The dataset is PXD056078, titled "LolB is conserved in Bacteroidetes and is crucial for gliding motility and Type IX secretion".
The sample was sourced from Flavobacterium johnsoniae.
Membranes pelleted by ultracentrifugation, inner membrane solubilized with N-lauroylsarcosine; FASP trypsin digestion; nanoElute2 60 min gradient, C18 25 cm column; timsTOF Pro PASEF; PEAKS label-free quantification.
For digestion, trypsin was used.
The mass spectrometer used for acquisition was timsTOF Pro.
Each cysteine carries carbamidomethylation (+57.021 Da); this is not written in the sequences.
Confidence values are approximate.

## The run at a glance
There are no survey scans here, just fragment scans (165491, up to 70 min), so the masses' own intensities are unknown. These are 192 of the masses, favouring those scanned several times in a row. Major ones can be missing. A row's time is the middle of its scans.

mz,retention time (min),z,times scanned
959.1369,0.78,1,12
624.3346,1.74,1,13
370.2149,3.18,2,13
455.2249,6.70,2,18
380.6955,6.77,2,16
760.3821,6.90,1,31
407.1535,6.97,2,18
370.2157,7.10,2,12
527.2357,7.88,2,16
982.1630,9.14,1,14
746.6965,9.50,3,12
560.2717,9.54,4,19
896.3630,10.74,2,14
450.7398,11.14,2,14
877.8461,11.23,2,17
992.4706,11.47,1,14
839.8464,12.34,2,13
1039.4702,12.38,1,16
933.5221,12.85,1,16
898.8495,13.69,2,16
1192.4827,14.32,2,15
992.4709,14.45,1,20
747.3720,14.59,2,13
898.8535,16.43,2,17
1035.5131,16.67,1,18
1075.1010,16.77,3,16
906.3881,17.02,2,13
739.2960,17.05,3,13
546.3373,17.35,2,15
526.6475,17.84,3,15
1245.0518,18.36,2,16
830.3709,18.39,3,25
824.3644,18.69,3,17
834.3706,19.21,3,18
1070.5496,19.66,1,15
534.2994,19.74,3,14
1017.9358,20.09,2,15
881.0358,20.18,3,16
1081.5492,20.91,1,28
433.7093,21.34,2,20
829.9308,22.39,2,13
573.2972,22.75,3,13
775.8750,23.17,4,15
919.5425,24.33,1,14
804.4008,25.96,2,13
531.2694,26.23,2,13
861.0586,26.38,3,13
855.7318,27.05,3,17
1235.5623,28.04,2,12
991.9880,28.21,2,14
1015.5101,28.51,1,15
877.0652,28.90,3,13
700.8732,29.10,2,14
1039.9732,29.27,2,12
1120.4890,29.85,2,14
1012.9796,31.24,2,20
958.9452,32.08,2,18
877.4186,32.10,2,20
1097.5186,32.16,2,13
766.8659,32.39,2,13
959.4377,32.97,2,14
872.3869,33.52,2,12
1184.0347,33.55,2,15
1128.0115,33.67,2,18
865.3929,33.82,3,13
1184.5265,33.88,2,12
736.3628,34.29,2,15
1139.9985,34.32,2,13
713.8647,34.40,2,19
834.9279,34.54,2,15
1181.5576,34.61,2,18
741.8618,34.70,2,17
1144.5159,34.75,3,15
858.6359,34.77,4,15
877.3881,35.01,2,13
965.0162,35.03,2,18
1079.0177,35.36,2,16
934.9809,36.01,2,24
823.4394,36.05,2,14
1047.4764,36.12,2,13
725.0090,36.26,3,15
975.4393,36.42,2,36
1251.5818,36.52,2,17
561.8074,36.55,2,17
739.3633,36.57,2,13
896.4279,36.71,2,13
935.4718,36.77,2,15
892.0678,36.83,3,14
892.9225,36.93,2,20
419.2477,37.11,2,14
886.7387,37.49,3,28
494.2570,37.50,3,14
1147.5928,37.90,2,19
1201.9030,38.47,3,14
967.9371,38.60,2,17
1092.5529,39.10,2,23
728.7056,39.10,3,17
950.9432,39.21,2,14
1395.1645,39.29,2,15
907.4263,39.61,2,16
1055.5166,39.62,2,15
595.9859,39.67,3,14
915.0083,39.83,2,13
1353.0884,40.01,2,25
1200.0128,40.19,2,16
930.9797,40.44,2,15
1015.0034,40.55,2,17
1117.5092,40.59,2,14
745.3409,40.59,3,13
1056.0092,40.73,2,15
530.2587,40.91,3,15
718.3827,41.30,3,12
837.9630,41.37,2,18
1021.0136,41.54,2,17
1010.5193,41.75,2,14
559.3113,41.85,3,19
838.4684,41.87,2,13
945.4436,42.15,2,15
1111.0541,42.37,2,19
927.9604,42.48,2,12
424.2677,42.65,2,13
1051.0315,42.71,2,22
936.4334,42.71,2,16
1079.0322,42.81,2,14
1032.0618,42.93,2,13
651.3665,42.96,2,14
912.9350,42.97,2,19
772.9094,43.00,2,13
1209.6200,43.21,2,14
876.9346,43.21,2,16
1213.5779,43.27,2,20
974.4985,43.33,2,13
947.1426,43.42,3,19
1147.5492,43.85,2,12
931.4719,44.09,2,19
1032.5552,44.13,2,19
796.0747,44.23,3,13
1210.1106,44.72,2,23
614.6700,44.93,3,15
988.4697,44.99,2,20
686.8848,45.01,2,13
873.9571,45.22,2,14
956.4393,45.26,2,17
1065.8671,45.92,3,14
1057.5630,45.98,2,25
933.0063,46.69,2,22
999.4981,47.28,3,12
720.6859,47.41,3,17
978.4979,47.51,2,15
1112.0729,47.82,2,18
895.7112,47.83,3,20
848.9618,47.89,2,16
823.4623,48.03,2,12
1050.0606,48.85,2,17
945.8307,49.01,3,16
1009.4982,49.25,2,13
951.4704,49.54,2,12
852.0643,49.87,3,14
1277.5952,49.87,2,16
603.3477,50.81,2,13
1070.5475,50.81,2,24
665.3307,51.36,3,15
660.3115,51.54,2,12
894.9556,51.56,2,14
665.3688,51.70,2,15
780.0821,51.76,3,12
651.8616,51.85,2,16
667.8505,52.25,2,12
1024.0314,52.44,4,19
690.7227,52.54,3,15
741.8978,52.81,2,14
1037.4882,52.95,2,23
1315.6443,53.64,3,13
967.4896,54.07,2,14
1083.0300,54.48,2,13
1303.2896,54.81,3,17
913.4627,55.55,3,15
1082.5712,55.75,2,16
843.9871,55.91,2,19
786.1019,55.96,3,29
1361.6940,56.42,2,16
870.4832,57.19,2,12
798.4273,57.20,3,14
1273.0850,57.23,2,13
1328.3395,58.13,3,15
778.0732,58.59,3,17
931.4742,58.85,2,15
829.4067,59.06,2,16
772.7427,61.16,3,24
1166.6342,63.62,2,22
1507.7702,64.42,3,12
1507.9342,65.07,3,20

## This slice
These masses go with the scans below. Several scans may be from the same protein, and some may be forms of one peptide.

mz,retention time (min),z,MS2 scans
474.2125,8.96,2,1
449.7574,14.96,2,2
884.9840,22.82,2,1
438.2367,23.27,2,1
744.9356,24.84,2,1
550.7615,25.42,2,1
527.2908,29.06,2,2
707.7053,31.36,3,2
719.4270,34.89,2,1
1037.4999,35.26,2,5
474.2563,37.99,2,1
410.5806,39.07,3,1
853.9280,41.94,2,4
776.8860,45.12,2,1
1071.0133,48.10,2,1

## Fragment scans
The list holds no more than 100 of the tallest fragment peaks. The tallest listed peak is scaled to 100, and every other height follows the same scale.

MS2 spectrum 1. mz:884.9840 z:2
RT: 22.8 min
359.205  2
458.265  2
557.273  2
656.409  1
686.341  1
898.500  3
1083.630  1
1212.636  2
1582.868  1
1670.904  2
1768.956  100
Putative peptide: VSGALEEGKNQVVVSPR, probability 0.90
From: TonB-dependent receptor, plug (Fjoh_0118, A5FNS1)
Assigned peaks: 359.205 (y3); 458.265 (y4); 557.273 (b11^2); 656.409 (y6); 686.341 (b7); 898.500 (y8); 1083.630 (y10); 1212.636 (b12); 1582.868 (y15); 1768.956 (prec)

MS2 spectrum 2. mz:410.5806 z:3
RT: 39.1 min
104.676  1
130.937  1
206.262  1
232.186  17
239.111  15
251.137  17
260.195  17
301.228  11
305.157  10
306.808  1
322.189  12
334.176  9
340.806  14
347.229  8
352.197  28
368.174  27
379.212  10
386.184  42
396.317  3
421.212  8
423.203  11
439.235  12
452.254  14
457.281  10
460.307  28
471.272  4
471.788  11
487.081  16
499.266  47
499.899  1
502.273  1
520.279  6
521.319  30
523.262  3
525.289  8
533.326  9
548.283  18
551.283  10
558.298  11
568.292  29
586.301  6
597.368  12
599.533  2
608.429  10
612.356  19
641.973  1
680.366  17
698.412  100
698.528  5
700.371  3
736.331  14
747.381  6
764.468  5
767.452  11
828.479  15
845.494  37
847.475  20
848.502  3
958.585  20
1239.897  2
Putative peptide: ASIIFTHISLK, probability 0.99
From: TonB-dependent receptor, plug (Fjoh_0118, A5FNS1)
Assigned peaks: 260.195 (y2); 347.229 (y3); 352.197 (internal-THI); 460.307 (y4); 471.272 (y8-NH3^2); 499.266 (internal-IFTH); 597.368 (y5); 698.412 (y6); 845.494 (y7); 958.585 (y8)

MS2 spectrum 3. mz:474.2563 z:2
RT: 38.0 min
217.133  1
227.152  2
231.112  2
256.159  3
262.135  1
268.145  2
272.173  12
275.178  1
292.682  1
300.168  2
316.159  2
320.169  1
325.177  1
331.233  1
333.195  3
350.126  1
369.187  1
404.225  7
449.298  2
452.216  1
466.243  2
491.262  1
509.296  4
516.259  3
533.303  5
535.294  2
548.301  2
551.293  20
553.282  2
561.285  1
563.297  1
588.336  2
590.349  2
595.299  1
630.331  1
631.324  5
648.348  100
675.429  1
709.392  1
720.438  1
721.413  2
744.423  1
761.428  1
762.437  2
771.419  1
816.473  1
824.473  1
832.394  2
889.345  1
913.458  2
Putative peptide: WIPFATGR, probability 0.99
From: Cell wall assembly regulator SMI1 (SAMN05444388_102142, A0A1M5IK78)
Assigned peaks: 272.173 (a2); 300.168 (b2); 316.159 (y3-NH3); 404.225 (y4); 551.293 (y5); 630.331 (y6-H2O); 631.324 (y6-NH3); 648.348 (y6); 761.428 (y7)

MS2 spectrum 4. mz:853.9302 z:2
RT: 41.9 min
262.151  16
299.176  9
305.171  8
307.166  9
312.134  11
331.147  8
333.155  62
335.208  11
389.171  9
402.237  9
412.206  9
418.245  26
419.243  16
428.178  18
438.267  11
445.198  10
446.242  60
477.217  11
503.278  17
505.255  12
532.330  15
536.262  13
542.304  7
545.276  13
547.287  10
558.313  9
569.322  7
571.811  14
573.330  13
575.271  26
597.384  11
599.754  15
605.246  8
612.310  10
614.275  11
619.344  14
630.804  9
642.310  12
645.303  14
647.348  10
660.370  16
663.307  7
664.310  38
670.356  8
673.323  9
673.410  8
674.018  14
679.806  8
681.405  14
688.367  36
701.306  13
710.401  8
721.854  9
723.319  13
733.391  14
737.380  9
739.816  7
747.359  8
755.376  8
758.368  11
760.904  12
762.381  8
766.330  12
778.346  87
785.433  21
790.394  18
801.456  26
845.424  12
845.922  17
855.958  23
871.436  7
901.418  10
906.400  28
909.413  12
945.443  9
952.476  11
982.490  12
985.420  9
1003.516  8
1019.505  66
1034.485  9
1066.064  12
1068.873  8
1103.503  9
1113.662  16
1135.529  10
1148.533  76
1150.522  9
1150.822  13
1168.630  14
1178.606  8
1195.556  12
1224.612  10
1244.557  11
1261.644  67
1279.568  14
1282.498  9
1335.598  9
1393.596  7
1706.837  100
Putative peptide: FGQIIELQNESWSR, probability 0.99
From: Cell wall assembly regulator SMI1 (SAMN05444388_102142, A0A1M5IK78)
Assigned peaks: 262.151 (y2); 333.155 (b3); 418.245 (a4); 445.198 (y7-NH3^2); 446.242 (b4); 542.304 (b5-NH3); 660.370 (a6); 664.310 (y5); 670.356 (b6-H2O); 688.367 (b6); 778.346 (y6); 801.456 (b7); 845.424 (prec-NH3^2); 845.922 (prec-NH3^2+i); 906.400 (y7); 1019.505 (y8); 1148.533 (y9)

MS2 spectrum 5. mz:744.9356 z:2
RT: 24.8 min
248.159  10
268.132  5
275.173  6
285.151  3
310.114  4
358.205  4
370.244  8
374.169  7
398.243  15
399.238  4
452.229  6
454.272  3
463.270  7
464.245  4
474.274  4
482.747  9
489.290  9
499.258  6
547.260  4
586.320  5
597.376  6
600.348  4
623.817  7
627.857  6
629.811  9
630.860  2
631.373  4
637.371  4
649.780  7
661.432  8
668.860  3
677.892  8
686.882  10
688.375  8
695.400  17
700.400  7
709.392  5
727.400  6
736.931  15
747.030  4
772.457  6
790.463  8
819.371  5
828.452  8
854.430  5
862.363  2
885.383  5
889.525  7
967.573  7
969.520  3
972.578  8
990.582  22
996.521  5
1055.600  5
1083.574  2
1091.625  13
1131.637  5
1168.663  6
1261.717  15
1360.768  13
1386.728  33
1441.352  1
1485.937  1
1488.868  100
Putative peptide: VQGITTVETATIKK, probability 0.99
From: TonB-dependent receptor, plug (Fjoh_0118, A5FNS1)
Assigned peaks: 268.132 (b3-NH3); 285.151 (b3); 370.244 (a4); 398.243 (b4); 631.373 (y12^2); 661.432 (y6); 686.882 (y13-NH3^2); 695.400 (y13^2); 772.457 (y7-H2O); 790.463 (y7); 828.452 (b8); 889.525 (y8); 972.578 (y9-H2O); 990.582 (y9); 1083.574 (b11-H2O); 1091.625 (y10); 1261.717 (y12); 1488.868 (prec)

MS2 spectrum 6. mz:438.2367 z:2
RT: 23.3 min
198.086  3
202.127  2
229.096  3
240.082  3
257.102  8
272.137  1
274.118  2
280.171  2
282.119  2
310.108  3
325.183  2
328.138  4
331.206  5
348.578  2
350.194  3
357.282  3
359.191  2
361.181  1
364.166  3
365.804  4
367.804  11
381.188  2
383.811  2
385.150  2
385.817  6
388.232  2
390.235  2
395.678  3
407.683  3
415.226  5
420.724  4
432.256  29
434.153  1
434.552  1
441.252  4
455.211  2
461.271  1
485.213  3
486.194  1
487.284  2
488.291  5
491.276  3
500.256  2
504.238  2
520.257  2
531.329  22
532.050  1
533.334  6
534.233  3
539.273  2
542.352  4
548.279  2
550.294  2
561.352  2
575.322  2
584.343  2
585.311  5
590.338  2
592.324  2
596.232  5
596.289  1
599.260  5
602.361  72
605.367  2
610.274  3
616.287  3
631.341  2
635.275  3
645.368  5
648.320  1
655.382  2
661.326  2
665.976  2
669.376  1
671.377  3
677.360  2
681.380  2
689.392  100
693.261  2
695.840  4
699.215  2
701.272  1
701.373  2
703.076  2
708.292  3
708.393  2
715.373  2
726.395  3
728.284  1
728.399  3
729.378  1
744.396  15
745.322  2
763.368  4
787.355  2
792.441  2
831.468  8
Putative peptide: WSAVTGVR, probability 0.90
From: TonB-dependent receptor, plug (Fjoh_0118, A5FNS1)
Assigned peaks: 274.118 (b2); 331.206 (y3); 359.191 (internal-SAVT); 415.226 (y4-NH3); 432.256 (y4); 531.329 (y5); 602.361 (y6); 671.377 (y7-H2O); 689.392 (y7)

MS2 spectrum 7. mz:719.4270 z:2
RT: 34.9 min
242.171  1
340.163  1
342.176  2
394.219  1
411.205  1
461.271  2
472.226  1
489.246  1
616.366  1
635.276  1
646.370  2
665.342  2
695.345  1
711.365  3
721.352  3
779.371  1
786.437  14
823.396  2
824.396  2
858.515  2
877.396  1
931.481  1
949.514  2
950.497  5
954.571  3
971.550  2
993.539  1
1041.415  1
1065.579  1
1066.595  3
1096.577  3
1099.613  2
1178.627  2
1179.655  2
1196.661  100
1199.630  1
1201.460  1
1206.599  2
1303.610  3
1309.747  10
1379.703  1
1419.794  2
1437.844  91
Putative peptide: KIPGANAGIENILK, probability 0.99
From: TonB-dependent receptor, plug (Fjoh_0118, A5FNS1)
Assigned peaks: 340.163 (internal-PGAN); 616.366 (y5); 646.370 (b13^2); 971.550 (y9); 1099.613 (y11); 1196.661 (y12); 1309.747 (y13); 1437.844 (prec)
Likely co-fragmented peptide: VNQFYPDITVNK [z=2] - 342.176 (b3); 461.271 (y4); 489.246 (b4); 786.437 (y7)

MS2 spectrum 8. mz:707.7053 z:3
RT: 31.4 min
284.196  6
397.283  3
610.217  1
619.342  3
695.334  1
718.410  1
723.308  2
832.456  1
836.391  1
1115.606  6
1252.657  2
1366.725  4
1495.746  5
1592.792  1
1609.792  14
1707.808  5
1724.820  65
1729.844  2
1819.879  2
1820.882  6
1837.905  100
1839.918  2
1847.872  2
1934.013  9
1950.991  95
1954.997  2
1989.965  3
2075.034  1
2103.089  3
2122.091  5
Putative peptide: GIILDNENHPVSNVNITSGK, probability 0.99
From: TonB-dependent receptor, plug (Fjoh_0118, A5FNS1)
Assigned peaks: 284.196 (b3); 397.283 (b4); 619.342 (y6); 718.410 (y7); 832.456 (y8); 1115.606 (y11); 1252.657 (y12); 1495.746 (y14); 1609.792 (y15); 1707.808 (y16-NH3); 1724.820 (y16); 1819.879 (y17-H2O); 1820.882 (y17-NH3); 1837.905 (y17); 1950.991 (y18)

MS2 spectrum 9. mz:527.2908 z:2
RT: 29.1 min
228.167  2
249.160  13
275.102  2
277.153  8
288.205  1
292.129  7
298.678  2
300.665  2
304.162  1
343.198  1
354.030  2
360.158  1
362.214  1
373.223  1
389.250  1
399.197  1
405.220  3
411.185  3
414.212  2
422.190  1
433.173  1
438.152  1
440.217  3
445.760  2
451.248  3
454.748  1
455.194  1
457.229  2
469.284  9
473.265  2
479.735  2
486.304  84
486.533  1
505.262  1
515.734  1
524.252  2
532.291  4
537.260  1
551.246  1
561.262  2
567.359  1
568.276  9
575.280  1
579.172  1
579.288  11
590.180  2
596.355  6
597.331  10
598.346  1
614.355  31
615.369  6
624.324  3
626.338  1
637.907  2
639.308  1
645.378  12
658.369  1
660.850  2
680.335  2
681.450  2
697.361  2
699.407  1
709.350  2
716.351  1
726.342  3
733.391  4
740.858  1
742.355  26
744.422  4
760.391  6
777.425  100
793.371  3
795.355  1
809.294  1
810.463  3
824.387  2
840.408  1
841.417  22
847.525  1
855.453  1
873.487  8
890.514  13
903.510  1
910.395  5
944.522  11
Putative peptide: YLYQPLTR, probability 0.98
From: TonB-dependent receptor, plug (Fjoh_0118, A5FNS1)
Assigned peaks: 249.160 (a2); 277.153 (b2); 292.129 (internal-YQ); 298.678 (y5-H2O^2); 389.250 (y3); 440.217 (b3); 445.760 (y7^2); 486.304 (y4); 551.246 (b4-NH3); 568.276 (b4); 596.355 (y5-H2O); 597.331 (y5-NH3); 614.355 (y5); 777.425 (y6); 873.487 (y7-NH3); 890.514 (y7)

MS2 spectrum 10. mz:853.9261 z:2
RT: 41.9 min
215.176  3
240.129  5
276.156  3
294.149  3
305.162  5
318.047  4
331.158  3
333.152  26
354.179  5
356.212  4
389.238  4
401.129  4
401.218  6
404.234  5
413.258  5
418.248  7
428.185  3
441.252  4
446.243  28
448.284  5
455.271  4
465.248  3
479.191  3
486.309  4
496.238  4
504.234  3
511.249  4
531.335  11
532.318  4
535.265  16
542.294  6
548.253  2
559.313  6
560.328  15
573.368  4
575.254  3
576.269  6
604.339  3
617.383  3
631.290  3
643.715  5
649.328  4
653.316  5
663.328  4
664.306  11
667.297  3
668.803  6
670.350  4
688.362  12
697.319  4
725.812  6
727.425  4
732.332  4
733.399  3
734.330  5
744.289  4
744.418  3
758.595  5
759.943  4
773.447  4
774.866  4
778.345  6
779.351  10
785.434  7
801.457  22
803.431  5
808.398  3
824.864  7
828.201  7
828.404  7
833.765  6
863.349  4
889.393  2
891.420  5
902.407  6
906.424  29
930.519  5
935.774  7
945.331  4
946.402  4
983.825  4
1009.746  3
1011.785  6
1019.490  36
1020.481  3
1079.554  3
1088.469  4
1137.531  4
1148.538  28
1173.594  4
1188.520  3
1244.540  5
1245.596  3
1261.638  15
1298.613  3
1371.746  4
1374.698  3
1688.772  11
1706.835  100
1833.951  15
The same precursor as scan 4 and at about the same time. Recurring here: that scan's b3, b4, b6, b7, y5, y6, y8 and y9.
Putative peptide: FGQIIELQNESWSR, probability 0.99
From: Cell wall assembly regulator SMI1 (SAMN05444388_102142, A0A1M5IK78)
Assigned peaks: 305.162 (a3); 333.152 (b3); 418.248 (a4); 446.243 (b4); 535.265 (y4); 542.294 (b5-NH3); 559.313 (b5); 664.306 (y5); 670.350 (b6-H2O); 688.362 (b6); 778.345 (y6); 801.457 (b7); 889.393 (y7-NH3); 906.424 (y7); 1019.490 (y8); 1148.538 (y9); 1261.638 (y10); 1374.698 (y11)

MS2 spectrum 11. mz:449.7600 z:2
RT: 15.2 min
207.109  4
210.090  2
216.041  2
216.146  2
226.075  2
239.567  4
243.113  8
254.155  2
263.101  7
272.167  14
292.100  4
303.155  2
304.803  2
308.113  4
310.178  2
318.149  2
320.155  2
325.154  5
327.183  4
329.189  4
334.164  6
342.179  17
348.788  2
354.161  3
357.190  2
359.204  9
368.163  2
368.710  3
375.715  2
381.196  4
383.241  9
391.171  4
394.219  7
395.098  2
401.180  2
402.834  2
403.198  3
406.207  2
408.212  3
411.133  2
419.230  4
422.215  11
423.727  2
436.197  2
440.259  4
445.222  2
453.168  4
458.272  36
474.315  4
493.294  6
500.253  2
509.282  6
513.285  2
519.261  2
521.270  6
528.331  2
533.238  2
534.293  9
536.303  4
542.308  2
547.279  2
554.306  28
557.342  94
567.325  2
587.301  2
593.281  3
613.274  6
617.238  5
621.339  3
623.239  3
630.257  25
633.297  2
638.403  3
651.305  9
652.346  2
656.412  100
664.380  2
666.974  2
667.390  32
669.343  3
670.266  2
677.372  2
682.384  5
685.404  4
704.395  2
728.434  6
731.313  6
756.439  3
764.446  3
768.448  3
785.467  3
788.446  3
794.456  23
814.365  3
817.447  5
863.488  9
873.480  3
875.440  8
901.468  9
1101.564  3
Relative to scan 1, this peptide measures about 870.45 Da lighter. The peaks in common include scan 1's y3, y4 and y6. Shifted by that mass: scan 1's b12 to 342.179 (b3 here).
Putative peptide: NQVVVSPR, probability 0.99
From: TonB-dependent receptor, plug (Fjoh_0118, A5FNS1)
Assigned peaks: 243.113 (b2); 272.167 (y2); 325.154 (b3-NH3); 342.179 (b3); 359.204 (y3); 440.259 (y4-H2O); 458.272 (y4); 557.342 (y5); 638.403 (y6-H2O); 656.412 (y6)

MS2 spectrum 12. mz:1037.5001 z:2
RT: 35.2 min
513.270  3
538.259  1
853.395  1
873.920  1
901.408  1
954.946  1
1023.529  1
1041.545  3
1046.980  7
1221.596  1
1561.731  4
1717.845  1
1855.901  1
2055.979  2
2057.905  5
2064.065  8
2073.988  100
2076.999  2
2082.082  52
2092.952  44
Putative peptide: LGNIDPENPNNASSIDFTR, probability 0.60 / something unlisted, probability 0.40
From: TonB-dependent receptor, plug (Fjoh_0118, A5FNS1), if the peptide is right
Assigned peaks: 513.270 (b5); 538.259 (y4); 853.395 (b8); 1221.596 (y11); 1561.731 (y14); 2073.988 (prec)

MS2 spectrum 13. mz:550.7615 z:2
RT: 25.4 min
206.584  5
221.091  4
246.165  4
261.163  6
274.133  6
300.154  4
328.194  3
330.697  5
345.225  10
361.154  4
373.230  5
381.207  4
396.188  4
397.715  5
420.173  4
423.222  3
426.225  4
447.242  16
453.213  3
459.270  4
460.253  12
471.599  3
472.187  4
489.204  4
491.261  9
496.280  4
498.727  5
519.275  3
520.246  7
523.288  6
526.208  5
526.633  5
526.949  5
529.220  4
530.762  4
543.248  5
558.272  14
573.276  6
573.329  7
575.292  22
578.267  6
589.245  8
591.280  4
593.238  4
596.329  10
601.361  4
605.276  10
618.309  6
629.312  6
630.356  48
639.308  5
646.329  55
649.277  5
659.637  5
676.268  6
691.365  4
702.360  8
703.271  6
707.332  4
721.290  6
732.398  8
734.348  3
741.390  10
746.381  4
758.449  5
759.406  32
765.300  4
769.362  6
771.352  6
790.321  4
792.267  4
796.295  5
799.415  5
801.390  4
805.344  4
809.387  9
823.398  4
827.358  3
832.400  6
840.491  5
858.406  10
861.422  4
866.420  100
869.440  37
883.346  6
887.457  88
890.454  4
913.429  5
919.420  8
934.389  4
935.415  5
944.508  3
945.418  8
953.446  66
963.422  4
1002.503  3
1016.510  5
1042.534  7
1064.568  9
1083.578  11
Putative peptide: FSGYAQWNK, probability 0.99
From: TonB-dependent receptor, plug (Fjoh_0118, A5FNS1)
Assigned peaks: 447.242 (y3); 558.272 (y4-NH3); 575.292 (y4); 629.312 (y5-NH3); 646.329 (y5); 809.387 (y6); 866.420 (y7); 953.446 (y8)

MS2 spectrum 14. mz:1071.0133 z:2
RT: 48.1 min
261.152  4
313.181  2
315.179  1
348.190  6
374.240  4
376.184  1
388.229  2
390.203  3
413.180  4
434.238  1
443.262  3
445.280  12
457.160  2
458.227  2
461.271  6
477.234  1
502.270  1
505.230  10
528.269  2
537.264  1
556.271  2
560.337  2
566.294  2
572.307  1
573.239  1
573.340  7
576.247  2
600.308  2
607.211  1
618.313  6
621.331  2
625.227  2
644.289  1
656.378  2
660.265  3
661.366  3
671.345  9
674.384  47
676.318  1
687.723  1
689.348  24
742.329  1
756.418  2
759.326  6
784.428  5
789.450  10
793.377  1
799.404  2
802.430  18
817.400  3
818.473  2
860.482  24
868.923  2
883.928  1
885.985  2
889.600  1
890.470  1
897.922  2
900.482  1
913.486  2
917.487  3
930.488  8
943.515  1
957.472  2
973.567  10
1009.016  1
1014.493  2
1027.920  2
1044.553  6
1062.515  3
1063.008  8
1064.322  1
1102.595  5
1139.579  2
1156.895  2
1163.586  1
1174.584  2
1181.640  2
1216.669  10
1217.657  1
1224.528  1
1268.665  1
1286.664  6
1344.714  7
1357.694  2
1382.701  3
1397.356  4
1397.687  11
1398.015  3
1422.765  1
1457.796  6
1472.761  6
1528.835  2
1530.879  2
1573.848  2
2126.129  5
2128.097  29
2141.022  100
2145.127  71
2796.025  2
Putative peptide: NNTQSDVNGFFDIEVISNK, probability 0.90
From: TonB-dependent receptor, plug (Fjoh_0118, A5FNS1)
Assigned peaks: 261.152 (y2); 348.190 (y3); 443.262 (y4-H2O); 461.271 (y4); 560.337 (y5); 660.265 (b6); 759.326 (b7); 897.922 (y16-NH3^2); 900.482 (y8-NH3); 917.487 (y8); 1062.515 (prec-NH3^2); 1224.528 (b11); 1268.665 (y11); 1382.701 (y12); 2141.022 (prec)

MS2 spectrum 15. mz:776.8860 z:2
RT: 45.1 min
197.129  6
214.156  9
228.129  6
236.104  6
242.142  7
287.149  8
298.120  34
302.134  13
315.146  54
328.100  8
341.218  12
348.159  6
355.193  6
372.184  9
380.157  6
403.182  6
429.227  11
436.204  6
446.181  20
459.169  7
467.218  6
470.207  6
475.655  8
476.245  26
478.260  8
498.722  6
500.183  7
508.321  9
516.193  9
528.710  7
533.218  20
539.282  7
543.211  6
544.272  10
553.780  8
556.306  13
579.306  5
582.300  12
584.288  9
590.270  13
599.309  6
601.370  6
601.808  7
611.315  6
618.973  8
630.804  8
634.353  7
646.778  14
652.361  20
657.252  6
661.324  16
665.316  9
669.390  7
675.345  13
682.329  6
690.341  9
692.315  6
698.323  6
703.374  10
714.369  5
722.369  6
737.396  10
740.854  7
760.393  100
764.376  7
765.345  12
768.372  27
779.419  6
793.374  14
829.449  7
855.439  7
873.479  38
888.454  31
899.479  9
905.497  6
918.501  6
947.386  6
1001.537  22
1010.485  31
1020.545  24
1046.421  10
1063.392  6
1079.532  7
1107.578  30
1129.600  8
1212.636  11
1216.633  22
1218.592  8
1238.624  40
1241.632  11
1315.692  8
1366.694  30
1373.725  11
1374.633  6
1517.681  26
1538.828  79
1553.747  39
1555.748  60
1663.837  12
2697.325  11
Putative peptide: WQMSFLGNISQNK, probability 0.99
From: TonB-dependent receptor, plug (Fjoh_0118, A5FNS1)
Assigned peaks: 287.149 (a2); 298.120 (b2-NH3); 315.146 (b2); 372.184 (y3-NH3); 446.181 (b3); 476.245 (y4); 516.193 (b4-NH3); 533.218 (b4); 703.374 (y6); 760.393 (y7); 768.372 (prec-NH3^2); 793.374 (b6); 873.479 (y8); 1020.545 (y9); 1107.578 (y10); 1238.624 (y11); 1366.694 (y12)

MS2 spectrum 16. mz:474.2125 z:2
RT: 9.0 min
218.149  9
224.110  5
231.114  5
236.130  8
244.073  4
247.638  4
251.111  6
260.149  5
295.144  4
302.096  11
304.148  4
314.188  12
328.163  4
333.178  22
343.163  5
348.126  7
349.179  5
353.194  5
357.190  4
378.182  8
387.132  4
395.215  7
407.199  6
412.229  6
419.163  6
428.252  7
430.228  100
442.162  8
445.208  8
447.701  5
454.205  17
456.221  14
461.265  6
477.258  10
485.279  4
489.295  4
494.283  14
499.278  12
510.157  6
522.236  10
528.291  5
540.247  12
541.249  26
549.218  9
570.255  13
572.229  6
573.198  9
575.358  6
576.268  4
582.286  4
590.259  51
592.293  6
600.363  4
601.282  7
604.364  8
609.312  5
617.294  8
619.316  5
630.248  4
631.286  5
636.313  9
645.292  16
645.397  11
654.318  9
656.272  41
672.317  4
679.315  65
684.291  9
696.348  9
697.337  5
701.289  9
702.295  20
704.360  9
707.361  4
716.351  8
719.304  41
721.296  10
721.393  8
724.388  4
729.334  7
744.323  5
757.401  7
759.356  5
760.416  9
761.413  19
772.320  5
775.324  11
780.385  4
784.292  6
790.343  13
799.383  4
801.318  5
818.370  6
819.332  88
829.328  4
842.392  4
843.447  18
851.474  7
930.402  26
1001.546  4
Putative peptide: EVECPEGK, probability 0.90
Assigned peaks: 333.178 (y3); 387.132 (internal-ECP); 430.228 (y4); 590.259 (y5); 701.289 (y6-H2O); 719.304 (y6); 801.318 (b7); 818.370 (y7)

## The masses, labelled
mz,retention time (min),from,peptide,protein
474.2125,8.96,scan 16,EVECPEGK,-
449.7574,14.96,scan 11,NQVVVSPR,"TonB-dependent receptor, plug (A5FNS1)"
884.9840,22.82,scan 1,VSGALEEGKNQVVVSPR,"TonB-dependent receptor, plug (A5FNS1)"
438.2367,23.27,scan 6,WSAVTGVR,"TonB-dependent receptor, plug (A5FNS1)"
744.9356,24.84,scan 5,VQGITTVETATIKK,"TonB-dependent receptor, plug (A5FNS1)"
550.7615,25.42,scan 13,FSGYAQWNK,"TonB-dependent receptor, plug (A5FNS1)"
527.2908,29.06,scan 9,YLYQPLTR,"TonB-dependent receptor, plug (A5FNS1)"
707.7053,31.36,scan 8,GIILDNENHPVSNVNITSGK,"TonB-dependent receptor, plug (A5FNS1)"
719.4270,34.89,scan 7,KIPGANAGIENILK,"TonB-dependent receptor, plug (A5FNS1)"
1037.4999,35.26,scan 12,LGNIDPENPNNASSIDFTR (uncertain),"TonB-dependent receptor, plug (A5FNS1), if the peptide is right"
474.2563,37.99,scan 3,WIPFATGR,Cell wall assembly regulator SMI1 (A0A1M5IK78)
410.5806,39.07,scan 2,ASIIFTHISLK,"TonB-dependent receptor, plug (A5FNS1)"
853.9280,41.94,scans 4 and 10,FGQIIELQNESWSR,Cell wall assembly regulator SMI1 (A0A1M5IK78)
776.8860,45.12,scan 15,WQMSFLGNISQNK,"TonB-dependent receptor, plug (A5FNS1)"
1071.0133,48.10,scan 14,NNTQSDVNGFFDIEVISNK,"TonB-dependent receptor, plug (A5FNS1)"

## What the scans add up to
- Scans 1, 2, 5, 6, 7, 8, 9, 11, 13, 14 and 15: 11 peptides of TonB-dependent receptor, plug (Fjoh_0118, A5FNS1). These scans cover residues 28-66, 68-78, 118-144, 256-263, 299-319, 503-511 and 533-549 of its 821 residues. Scan 12 may belong here too.
- Scans 3, 4 and 10: 2 peptides of Cell wall assembly regulator SMI1 (SAMN05444388_102142, A0A1M5IK78). These scans cover residues 279-286 and 303-316 of its 350 residues.